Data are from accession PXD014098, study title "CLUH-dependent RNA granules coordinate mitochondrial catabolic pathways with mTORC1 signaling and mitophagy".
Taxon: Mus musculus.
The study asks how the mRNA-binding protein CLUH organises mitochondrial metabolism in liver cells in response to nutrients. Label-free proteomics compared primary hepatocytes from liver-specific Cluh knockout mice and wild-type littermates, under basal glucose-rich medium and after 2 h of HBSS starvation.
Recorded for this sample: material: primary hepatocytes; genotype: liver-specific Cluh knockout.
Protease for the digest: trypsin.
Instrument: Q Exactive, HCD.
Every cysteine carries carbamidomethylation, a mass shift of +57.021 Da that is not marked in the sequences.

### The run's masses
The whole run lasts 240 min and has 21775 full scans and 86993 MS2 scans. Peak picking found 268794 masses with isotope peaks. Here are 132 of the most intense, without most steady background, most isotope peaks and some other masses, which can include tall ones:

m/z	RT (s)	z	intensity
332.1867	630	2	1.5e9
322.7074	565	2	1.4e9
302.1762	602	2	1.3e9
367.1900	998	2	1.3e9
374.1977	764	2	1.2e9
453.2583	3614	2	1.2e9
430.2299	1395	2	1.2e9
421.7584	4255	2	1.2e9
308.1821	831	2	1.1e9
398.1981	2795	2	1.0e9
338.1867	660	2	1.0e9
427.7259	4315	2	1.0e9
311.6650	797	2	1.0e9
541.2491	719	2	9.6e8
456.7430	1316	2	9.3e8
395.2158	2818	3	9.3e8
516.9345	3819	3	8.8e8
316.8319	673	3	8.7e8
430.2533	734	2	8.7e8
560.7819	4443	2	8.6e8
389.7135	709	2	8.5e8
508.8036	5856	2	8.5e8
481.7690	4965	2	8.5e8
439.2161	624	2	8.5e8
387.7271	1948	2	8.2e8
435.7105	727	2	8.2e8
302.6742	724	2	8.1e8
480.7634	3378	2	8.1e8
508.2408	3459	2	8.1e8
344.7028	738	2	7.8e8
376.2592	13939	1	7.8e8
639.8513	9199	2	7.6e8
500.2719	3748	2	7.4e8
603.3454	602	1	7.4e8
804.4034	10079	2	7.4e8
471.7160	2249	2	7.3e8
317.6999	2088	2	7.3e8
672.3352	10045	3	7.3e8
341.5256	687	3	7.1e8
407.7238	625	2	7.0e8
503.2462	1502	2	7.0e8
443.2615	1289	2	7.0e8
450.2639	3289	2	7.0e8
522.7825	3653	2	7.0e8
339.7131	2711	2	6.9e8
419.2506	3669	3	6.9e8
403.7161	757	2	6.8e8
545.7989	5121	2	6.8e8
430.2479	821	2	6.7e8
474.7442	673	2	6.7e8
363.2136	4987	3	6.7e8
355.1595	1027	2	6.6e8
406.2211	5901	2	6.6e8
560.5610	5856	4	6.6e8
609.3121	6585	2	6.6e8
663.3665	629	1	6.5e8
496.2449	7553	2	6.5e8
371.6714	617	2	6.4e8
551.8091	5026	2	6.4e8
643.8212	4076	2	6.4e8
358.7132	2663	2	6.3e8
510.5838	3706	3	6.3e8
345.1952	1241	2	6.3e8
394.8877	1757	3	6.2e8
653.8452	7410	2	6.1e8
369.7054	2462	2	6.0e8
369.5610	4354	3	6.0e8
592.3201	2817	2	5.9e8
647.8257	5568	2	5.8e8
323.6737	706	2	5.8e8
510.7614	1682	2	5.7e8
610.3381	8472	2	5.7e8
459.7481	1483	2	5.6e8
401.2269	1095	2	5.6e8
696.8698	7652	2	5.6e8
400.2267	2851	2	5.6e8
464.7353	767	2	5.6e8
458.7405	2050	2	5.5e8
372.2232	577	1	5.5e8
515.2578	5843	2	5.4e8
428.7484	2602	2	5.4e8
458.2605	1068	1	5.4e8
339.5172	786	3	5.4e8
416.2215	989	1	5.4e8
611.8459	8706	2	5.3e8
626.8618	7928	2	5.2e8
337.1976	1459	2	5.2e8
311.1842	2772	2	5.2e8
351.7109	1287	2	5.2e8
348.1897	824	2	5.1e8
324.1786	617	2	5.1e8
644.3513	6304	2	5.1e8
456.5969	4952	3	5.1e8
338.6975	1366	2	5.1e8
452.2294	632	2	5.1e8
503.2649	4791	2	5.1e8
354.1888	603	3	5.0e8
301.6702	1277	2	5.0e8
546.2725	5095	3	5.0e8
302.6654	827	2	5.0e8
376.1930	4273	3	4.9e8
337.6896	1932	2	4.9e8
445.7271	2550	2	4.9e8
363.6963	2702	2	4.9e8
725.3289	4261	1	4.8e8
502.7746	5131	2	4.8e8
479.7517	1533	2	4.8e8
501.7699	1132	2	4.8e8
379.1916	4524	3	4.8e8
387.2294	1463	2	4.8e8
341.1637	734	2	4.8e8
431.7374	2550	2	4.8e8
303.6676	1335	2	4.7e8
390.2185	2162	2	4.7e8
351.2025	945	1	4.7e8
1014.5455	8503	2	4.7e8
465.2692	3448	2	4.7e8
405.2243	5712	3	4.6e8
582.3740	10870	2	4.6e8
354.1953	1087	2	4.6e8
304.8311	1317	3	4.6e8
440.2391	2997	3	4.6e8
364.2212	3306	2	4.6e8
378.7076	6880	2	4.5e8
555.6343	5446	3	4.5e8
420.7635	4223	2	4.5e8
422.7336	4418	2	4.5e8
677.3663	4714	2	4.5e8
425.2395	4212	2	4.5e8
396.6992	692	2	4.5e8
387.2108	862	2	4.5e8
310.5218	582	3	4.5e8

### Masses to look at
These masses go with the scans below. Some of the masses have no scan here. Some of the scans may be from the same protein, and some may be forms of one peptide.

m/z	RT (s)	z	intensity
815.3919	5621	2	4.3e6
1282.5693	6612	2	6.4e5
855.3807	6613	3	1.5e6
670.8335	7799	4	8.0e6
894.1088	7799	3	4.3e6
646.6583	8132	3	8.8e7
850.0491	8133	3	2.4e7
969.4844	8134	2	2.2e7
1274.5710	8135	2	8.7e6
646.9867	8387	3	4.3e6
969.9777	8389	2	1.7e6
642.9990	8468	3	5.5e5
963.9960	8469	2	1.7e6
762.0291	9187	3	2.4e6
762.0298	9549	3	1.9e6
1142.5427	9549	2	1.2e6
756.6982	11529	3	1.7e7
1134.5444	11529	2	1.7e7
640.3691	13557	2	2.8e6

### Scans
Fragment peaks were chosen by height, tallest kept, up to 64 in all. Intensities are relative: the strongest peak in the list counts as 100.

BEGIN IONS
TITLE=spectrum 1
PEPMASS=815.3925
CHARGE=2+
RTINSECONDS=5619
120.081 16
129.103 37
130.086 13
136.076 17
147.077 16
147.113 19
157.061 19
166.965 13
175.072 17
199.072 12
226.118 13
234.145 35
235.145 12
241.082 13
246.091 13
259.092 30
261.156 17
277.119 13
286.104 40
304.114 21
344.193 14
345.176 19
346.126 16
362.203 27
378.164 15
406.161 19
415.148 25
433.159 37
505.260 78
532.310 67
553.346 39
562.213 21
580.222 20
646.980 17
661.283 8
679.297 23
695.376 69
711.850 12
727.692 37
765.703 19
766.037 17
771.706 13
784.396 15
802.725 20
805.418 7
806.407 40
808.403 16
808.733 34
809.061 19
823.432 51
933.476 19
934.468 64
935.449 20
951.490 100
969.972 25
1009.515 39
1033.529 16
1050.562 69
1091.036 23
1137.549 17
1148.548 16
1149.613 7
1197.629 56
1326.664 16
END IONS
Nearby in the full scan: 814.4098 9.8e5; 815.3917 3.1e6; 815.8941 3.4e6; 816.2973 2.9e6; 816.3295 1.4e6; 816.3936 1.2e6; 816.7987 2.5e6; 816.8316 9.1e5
Explained peaks: y8+ 951.49 | y9+ 1050.56 | y6+ 695.38 | y5+ 532.31 | y8-NH3+ 934.47 | y10+ 1197.63 | y7+ 823.43 | y7-NH3+ 806.41 | b3-H2O+ 286.10 | y1-H2O+ 129.10 | b4+ 433.16 | y2+ 234.15 | int EE 259.09 | y3+ 362.20 | b4-H2O+ 415.15 | b6+ 679.30 | b3+ 304.11 | b5-H2O+ 562.21 | b5+ 580.22 | int EEF 406.16 | y3-NH3+ 345.18 | b2-H2O+ 157.06 | y1+ 147.11 | y8-H2O+ 933.48 | b2+ 175.07 | immonium Y 136.08 | immonium F 120.08 | y9-NH3+ 1033.53 | a2+ 147.08 | int SEE 346.13 | y11+ 1326.66 | y3-H2O+ 344.19 | int EE-H2O 241.08 | y1-NH3+ 130.09 | int EF 277.12 | b6-H2O+ 661.28 | y7-H2O+ 805.42
Best match: SSEEFVQQYGLQSK
Probability correct: 99%
Could also be: none in contention
Protein: Sterol carrier protein 2 (Scp2, P32020)

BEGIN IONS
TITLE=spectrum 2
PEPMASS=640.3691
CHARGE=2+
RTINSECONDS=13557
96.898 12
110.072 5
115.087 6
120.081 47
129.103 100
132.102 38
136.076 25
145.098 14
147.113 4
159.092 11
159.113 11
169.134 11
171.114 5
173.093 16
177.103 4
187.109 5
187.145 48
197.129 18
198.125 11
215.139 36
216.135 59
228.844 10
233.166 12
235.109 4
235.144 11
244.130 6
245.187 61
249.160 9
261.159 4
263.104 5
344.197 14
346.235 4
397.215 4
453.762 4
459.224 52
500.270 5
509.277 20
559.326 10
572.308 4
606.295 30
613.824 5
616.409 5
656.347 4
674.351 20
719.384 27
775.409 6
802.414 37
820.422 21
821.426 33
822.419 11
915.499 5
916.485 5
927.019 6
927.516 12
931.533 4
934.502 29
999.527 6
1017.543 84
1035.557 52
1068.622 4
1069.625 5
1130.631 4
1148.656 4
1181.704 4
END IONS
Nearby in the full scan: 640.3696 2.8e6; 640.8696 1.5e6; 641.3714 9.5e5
Explained peaks: b9-H2O+ 1017.54 | y2+ 245.19 | b2+ 216.14 | int PVFD 459.22 | b9+ 1035.56 | int LT-CO 187.15 | immonium F 120.08 | y1+ 132.10 | int LT 215.14 | b7+ 821.43 | int PVFDF 606.30 | b8+ 934.50 | b6+ 674.35 | b9-H2O++ 509.28 | int PV 197.13 | int PVF 344.20 | int FL-CO 233.17 | int PV-CO 169.13 | b2-H2O+ 198.13 | b5+ 559.33 | b8-H2O+ 916.49 | int FD 263.10 | y3+ 346.24 | b10-H2O+ 1130.63 | int FL 261.16 | int FD-CO 235.11 | b6-H2O+ 656.35
Best match: SKPVFDFLTIL
Probability correct: 99%
Could also be: none in contention
Protein: Sterol carrier protein 2 (Scp2, P32020)

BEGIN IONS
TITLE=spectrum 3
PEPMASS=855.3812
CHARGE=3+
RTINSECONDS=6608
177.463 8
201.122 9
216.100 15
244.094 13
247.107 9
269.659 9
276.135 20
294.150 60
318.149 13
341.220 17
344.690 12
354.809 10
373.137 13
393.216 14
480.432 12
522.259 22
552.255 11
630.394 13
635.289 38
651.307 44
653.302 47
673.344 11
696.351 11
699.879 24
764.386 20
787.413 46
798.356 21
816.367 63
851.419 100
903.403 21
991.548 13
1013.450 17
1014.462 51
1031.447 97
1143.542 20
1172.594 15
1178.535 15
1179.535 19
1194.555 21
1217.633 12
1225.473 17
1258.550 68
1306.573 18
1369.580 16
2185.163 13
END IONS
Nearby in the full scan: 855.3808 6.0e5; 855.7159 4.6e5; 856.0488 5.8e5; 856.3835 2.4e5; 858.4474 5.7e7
Explained peaks: y7+ 851.42 | b9+ 1031.45 | y10+ 1258.55 | b7+ 816.37 | y2+ 294.15 | b6+ 653.30 | y5+ 651.31 | b6-H2O+ 635.29 | y4+ 522.26 | y10-CH4SO+ 1194.56 | b7-H2O+ 798.36 | b8+ 903.40 | y6+ 764.39 | y9+ 1143.54 | int QF 276.14 | b10+ iso1 1179.54 | b11+ 1306.57 | b9-H2O+ 1013.45 | y11-NH3+ 1369.58 | b10+ 1178.54 | int NT 216.10 | y3+ 393.22 | b6-H2O++ 318.15 | int QD 244.09 | int QDE 373.14 | b5+ 552.26 | int SL 201.12
Best match: HSVNNTYSQFQDEYSLEEVM[+15.9949]K
Probability correct: 99%
Could also be: none in contention
Protein: Sterol carrier protein 2 (Scp2, P32020)

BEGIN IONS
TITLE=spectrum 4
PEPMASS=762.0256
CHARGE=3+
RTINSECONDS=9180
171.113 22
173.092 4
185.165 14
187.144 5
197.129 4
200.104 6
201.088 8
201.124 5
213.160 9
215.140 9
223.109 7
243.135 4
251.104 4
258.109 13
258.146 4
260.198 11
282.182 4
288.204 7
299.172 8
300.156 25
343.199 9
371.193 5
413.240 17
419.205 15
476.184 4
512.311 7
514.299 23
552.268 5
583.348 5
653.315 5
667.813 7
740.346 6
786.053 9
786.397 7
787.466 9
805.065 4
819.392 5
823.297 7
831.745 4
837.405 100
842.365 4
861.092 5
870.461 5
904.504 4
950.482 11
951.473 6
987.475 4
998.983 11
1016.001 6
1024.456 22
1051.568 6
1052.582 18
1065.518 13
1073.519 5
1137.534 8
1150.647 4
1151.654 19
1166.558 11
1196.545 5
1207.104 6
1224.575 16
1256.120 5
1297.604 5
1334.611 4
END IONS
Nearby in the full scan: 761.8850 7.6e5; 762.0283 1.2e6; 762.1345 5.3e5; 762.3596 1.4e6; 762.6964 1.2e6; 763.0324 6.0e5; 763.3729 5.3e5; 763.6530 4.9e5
Explained peaks: y7+ 837.41 | b3+ 300.16 | b2+ 171.11 | b4+ 413.24 | y7++ 419.21 | int IV-CO 185.17 | int QE 258.11 | y9+ 1065.52 | y8+ 950.48 | y10+ 1166.56 | int EI-CO 215.14 | int IV 213.16 | int VAQ 299.17 | b5+ 512.31 | y6+ 740.35 | int AQ 200.10 | y11+ 1297.60 | y4+ 552.27 | y7-H2O+ 819.39 | y5+ 653.32 | b6+ 583.35 | int EI 243.14 | int AQEM[+15.9949] 476.18 | b9+ 987.48 | y2-H2O+ 258.15 | y14-H2O++ 842.37 | b12+ 1334.61
Best match: AVEIVAQEM[+15.9949]MTDLPSTFEEK
Probability correct: 90%
Could also be: none in contention
Protein: Sterol carrier protein 2 (Scp2, P32020)

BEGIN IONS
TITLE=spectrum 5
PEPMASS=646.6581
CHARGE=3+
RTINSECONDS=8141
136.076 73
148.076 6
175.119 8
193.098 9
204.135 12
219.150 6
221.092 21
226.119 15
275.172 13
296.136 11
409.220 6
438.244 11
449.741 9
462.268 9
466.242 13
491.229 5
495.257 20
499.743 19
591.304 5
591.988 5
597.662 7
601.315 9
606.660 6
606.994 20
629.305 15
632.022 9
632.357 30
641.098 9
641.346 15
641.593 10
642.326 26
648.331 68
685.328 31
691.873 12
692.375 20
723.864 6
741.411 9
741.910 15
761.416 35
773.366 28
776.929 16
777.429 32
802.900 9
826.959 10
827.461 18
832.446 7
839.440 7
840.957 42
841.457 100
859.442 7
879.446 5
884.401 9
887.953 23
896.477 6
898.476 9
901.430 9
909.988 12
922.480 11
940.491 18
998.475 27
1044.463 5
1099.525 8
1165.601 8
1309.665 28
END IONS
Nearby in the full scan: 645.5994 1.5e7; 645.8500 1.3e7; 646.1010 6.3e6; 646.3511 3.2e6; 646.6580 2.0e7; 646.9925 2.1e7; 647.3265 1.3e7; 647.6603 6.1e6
Explained peaks: immonium Y 136.08 | y7+ 773.37 | y12+ 1309.67 | y9+ 998.48 | y6+ 642.33 | y17++ 887.95 | b2+ 221.09 | y5+ 495.26 | y9++ 499.74 | b9+ 940.49 | b6+ 629.31 | y3+ 275.17 | y2+ 204.14 | int SAH 296.14 | b9-H2O+ 922.48 | a6+ 601.32 | a2+ 193.10 | y15++ 802.90 | y8+ 901.43 | y8-NH3+ 884.40 | y10+ 1099.53 | b11+ 1165.60 | y16++ 859.44 | b8+ 839.44 | int LSAH 409.22 | y13++ 723.86 | y9-NH3++ 491.23 | y17-NH3++ 879.45
Best match: YGLSAHPITPQMFGYAGK
Probability correct: 99%
Could also be: none in contention
Protein: Sterol carrier protein 2 (Scp2, P32020)

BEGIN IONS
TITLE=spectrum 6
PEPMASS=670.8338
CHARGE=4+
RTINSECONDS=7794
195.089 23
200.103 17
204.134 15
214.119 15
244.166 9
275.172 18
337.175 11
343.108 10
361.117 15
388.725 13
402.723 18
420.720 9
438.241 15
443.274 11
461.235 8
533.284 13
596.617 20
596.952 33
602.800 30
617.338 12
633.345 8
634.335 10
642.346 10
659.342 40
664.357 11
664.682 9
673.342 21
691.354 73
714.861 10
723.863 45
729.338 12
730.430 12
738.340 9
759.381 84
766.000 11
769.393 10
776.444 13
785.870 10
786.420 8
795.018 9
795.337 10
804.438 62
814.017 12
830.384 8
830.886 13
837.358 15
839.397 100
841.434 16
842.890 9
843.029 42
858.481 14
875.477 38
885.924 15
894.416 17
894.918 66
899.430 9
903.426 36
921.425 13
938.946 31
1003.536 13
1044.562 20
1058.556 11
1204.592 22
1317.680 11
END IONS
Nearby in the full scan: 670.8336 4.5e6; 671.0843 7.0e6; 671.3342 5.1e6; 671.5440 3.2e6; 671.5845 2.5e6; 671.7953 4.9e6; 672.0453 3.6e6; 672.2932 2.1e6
Explained peaks: y14++ 839.40 | y13++ 759.38 | b8+ 691.35 | y15-NH3++ 894.92 | b9+ 804.44 | y12++ 723.86 | y11++ 659.34 | b10+ 875.48 | y15++ 903.43 | y16++ 938.95 | y10++ 602.80 | b2+ 195.09 | y10+ 1204.59 | b8-H2O+ 673.34 | y9+ 1044.56 | y3+ 275.17 | b9++ 402.72 | y15-H2O++ 894.42 | int AQ 200.10 | b10++ 438.24 | int CAE 361.12 | y2+ 204.13 | y8+ 858.48 | b6+ 533.28 | a9+ 776.44 | b11+ 1003.54 | y14-NH3++ 830.89 | y6+ 617.34 | b8-H2O++ 337.18 | y11+ 1317.68 | int CAE-H2O 343.11 | y12-H2O++ 714.86 | b7+ 634.34 | y5+ 461.24 | b9-H2O+ 786.42
Best match: GHPLGATGLAQCAELCWQLRGEAGK
Probability correct: 99%
Could also be: none in contention
Protein: Sterol carrier protein 2 (Scp2, P32020)

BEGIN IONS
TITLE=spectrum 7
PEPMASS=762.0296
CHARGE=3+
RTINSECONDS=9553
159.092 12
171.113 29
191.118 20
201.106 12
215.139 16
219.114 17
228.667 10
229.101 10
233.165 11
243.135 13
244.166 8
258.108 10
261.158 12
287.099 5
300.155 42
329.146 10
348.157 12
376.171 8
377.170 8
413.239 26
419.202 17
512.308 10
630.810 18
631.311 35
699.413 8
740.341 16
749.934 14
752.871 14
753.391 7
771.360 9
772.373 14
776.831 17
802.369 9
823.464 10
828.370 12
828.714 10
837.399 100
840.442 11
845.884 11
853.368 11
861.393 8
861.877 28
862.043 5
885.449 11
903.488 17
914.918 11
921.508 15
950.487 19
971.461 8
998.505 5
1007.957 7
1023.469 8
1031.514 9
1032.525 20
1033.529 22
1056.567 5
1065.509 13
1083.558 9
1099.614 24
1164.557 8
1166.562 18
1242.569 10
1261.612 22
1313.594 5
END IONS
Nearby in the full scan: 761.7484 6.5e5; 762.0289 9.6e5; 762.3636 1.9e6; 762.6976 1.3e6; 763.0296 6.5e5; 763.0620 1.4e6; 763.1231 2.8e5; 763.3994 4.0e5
Same precursor as scan 4, but 6 min later. A modification may sit on another residue here, which would move the fragments between the two sites. The peaks in common include that scan's b4+, b5+, y6+, y7+, y7++, y8+, y9+ and y10+.
Explained peaks: y7+ 837.40 | b3+ 300.16 | b2+ 171.11 | b4+ 413.24 | y8+ 950.49 | y10+ 1166.56 | y7++ 419.20 | y6+ 740.34 | y9+ 1065.51 | b8+ 840.44 | int AQE 329.15 | b5+ 512.31 | y11+ 1313.59
Best match: AVEIVAQEMM[+15.9949]TDLPSTFEEK
Probability correct: 90%
Could also be: AVEIVAQEM[+15.9949]MTDLPSTFEEK 10%
The site of the modification is ambiguous.
Protein: Sterol carrier protein 2 (Scp2, P32020)

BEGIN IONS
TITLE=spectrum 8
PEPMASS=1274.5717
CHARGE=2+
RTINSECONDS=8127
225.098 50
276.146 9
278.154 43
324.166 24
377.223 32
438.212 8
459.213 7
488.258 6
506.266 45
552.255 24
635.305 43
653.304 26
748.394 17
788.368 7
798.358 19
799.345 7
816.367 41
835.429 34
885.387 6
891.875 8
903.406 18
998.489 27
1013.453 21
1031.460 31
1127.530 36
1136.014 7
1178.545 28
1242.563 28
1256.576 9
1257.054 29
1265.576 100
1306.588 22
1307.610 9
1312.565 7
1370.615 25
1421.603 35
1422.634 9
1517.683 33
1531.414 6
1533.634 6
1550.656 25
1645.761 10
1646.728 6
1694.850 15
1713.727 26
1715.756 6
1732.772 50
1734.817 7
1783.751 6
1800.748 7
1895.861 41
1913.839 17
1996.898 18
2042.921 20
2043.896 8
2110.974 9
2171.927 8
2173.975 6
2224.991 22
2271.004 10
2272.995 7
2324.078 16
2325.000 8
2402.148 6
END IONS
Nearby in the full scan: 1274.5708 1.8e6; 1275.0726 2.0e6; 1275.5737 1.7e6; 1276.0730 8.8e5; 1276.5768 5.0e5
Against scan 3, this peptide measures about 15.99 Da lighter. Shared peaks include that scan's b5+, b6+, b7+, b8+, b9+, b10+ and b11+. Shifted by that mass: that scan's y2+ to 278.15, y3+ to 377.22, y4+ to 506.27, y5+ to 635.31, y6+ to 748.39.
Explained peaks: parent-H2O++ 1265.58 | b2+ 225.10 | y14+ 1732.77 | y4+ 506.27 | y5+ 635.31 | y2+ 278.15 | y15+ 1895.86 | b7+ 816.37 | y9+ 1127.53 | b12+ 1421.60 | y7+ 835.43 | y12+ 1517.68 | y3+ 377.22 | b9+ 1031.46 | y10+ 1242.56 | b10+ 1178.55 | y8+ 998.49 | b6+ 653.30 | b14+ 1713.73 | b13+ 1550.66 | y11+ 1370.62 | b5+ 552.26 | b3+ 324.17 | b11+ 1306.59 | y18+ 2224.99 | b9-H2O+ 1013.45 | b7-H2O+ 798.36 | y16+ 1996.90 | b8+ 903.41 | b16+ 1913.84 | y6+ 748.39 | y19+ 2324.08 | y13+ 1645.76 | b19+ 2271.00 | b4+ 438.21 | b15-H2O++ 891.88 | b18+ 2171.93 | b7-NH3+ 799.35 | b19++ 1136.01 | b15+ 1800.75 | int SLEE 459.21 | a7+ 788.37 | b8-H2O+ 885.39 | b13-NH3+ 1533.63 | y14-NH3+ 1715.76 | b15-NH3+ 1783.75 | y4-H2O+ 488.26
Best match: HSVNNTYSQFQDEYSLEEVMK
Probability correct: 95%
Could also be: none in contention
Protein: Sterol carrier protein 2 (Scp2, P32020)

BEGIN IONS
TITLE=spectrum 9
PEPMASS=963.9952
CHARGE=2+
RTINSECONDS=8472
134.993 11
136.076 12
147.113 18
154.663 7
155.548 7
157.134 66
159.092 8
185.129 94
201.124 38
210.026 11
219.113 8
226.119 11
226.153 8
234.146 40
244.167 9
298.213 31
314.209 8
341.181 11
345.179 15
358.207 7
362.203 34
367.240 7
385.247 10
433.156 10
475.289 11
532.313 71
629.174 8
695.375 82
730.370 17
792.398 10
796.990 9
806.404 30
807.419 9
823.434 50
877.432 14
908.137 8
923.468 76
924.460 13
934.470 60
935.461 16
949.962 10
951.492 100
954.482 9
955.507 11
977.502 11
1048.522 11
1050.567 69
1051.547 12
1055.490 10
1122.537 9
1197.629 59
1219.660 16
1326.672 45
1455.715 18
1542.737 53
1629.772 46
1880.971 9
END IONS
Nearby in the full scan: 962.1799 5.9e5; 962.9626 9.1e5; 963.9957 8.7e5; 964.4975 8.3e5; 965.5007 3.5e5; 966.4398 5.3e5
Compared with scan 1, the neutral mass is about 297.21 Da heavier. Recurring here: scan 1's y3+, y5+, y6+, y7+, y8+, y9+, y10+ and y11+. Moved by the same mass: that scan's b4+ to 730.37 (b7+ here), b5+ to 877.43 (b8+ here).
Explained peaks: y8+ 951.49 | b2+ 185.13 | y6+ 695.38 | y5+ 532.31 | y9+ 1050.57 | a2+ 157.13 | y8-NH3+ 934.47 | y10+ 1197.63 | y13+ 1542.74 | y7+ 823.43 | y14+ 1629.77 | y11+ 1326.67 | y2+ 234.15 | int LS 201.12 | y3+ 362.20 | b3+ 298.21 | y7-NH3+ 806.40 | y12+ 1455.72 | y1+ 147.11 | b7+ 730.37 | y3-NH3+ 345.18 | b8+ 877.43 | immonium Y 136.08 | y4+ 475.29 | b4+ 385.25 | int SSEE 433.16 | int ILS 314.21
Best match: AILSSEEFVQQYGLQSK
Probability correct: 99%
Could also be: none in contention
Protein: Sterol carrier protein 2 (Scp2, P32020)

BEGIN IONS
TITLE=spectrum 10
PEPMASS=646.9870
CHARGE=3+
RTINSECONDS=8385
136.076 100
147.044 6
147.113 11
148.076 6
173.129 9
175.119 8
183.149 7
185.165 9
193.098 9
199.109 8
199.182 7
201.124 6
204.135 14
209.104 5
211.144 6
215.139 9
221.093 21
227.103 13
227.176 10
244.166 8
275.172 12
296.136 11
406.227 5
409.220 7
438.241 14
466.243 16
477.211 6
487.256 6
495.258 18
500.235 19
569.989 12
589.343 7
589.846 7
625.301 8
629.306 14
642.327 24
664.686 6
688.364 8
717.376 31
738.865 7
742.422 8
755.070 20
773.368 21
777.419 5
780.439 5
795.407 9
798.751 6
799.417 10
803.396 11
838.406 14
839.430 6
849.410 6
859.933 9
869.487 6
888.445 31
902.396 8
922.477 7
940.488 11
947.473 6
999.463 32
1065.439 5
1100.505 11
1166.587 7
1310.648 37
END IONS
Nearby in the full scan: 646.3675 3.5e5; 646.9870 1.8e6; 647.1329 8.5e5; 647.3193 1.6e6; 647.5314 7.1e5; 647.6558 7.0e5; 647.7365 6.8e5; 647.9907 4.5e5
Against scan 5, the neutral mass is about 0.99 Da heavier. Recurring here: scan 5's b2+, b6+, b9+, y2+, y3+, y5+, y6+ and y7+. Shifted by that mass, divided by the ion's charge: that scan's b11+ to 1166.59, y9+ to 999.46, y9++ to 500.24, y10+ to 1100.51, y12+ to 1310.65.
Explained peaks: immonium Y 136.08 | y12+ 1310.65 | y9+ 999.46 | y17++ 888.45 | y6+ 642.33 | b2+ 221.09 | y7+ 773.37 | y9++ 500.24 | y5+ 495.26 | b6+ 629.31 | y2+ 204.14 | int PQ[+0.9840] 227.10 | y3+ 275.17 | int SAH 296.14 | b9+ 940.49 | y1+ 147.11 | y15++ 803.40 | y10+ 1100.51 | int IT 215.14 | a2+ 193.10 | y16++ 859.93 | int LS-CO 173.13 | y6-NH3+ 625.30 | int TP 199.11 | int PI-CO 183.15 | b11+ 1166.59 | int LSAH 409.22 | b9-H2O+ 922.48 | int PI 211.14 | int LS 201.12 | int AH 209.10
Best match: YGLSAHPITPQ[+0.9840]MFGYAGK
Probability correct: 98%
Could also be: none in contention
Protein: Sterol carrier protein 2 (Scp2, P32020)

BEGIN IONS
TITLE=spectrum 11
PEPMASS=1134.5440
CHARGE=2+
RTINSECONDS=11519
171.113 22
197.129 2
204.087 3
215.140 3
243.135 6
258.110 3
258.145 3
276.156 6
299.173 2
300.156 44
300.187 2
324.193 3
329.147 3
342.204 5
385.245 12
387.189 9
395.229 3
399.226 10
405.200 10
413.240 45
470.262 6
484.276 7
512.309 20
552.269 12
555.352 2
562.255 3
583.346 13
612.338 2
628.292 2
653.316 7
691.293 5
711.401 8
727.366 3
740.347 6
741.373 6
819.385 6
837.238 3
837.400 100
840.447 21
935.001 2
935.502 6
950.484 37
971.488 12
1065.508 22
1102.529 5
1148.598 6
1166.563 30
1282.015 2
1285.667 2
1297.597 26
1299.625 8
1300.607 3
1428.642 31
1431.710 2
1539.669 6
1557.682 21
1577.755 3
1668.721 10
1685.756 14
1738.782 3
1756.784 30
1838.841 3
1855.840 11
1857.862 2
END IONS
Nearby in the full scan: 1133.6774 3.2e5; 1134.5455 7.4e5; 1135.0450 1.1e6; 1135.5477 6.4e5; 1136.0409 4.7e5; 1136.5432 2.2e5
Against scan 4, this peptide measures about 15.98 Da lighter. The peaks in common include that scan's y4+, y5+, y6+, y7+, y8+, y9+, y10+ and y11+. Shifted by that mass: scan 4's b9+ to 971.49.
Explained peaks: y7+ 837.40 | b4+ 413.24 | b3+ 300.16 | y8+ 950.48 | y12+ 1428.64 | y10+ 1166.56 | y15+ 1756.78 | y11+ 1297.60 | b2+ 171.11 | y9+ 1065.51 | b8+ 840.45 | y13+ 1557.68 | b5+ 512.31 | y14+ 1685.76 | b6+ 583.35 | y4+ 552.27 | b9+ 971.49 | a4+ 385.25 | y16+ 1855.84 | int LPST 399.23 | y3+ 405.20 | y14-NH3+ 1668.72 | y3-H2O+ 387.19 | b7+ 711.40 | y5+ 653.32 | y7-H2O+ 819.39 | y13-H2O+ 1539.67 | y6+ 740.35 | int EI 243.14 | y2+ 276.16 | int VEI 342.20 | b10+ 1102.53 | int PSTFEE 691.29 | y15-H2O+ 1738.78 | y2-H2O+ 258.15 | b4-H2O+ 395.23 | int PSTFE 562.26 | int EI-CO 215.14 | int VEI-H2O 324.19 | int AQE 329.15 | int QE 258.11 | int VAQ 299.17 | a6+ 555.35
Best match: AVEIVAQEMMTDLPSTFEEK
Probability correct: 99%
Could also be: none in contention
Protein: Sterol carrier protein 2 (Scp2, P32020)

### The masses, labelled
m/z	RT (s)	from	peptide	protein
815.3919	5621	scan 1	SSEEFVQQYGLQSK	Scp2
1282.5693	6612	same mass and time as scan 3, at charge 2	HSVNNTYSQFQDEYSLEEVM[+15.9949]K	Scp2
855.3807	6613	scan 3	HSVNNTYSQFQDEYSLEEVM[+15.9949]K	Scp2
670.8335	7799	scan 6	GHPLGATGLAQCAELCWQLRGEAGK	Scp2
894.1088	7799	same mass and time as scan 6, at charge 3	GHPLGATGLAQCAELCWQLRGEAGK	Scp2
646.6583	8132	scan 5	YGLSAHPITPQMFGYAGK	Scp2
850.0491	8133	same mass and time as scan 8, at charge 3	HSVNNTYSQFQDEYSLEEVMK	Scp2
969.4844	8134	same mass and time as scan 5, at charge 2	YGLSAHPITPQMFGYAGK	Scp2
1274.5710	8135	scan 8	HSVNNTYSQFQDEYSLEEVMK	Scp2
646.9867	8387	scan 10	YGLSAHPITPQ[+0.9840]MFGYAGK	Scp2
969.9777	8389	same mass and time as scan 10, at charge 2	YGLSAHPITPQ[+0.9840]MFGYAGK	Scp2
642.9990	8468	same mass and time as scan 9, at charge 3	AILSSEEFVQQYGLQSK	Scp2
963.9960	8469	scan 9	AILSSEEFVQQYGLQSK	Scp2
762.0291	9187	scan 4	AVEIVAQEM[+15.9949]MTDLPSTFEEK	Scp2
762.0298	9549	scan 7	AVEIVAQEMM[+15.9949]TDLPSTFEEK (site uncertain)	Scp2
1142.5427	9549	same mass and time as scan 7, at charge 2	AVEIVAQEMM[+15.9949]TDLPSTFEEK (site uncertain)	Scp2
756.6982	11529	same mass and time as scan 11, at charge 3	AVEIVAQEMMTDLPSTFEEK	Scp2
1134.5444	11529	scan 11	AVEIVAQEMMTDLPSTFEEK	Scp2
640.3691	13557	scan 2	SKPVFDFLTIL	Scp2

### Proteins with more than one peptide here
- Scans 1, 2, 3, 4, 5, 6, 7, 8, 9, 10 and 11: 7 peptides of Sterol carrier protein 2 (Scp2, P32020). These scans cover residues 151-168, 191-222, 234-270 and 354-378 of its 547 residues.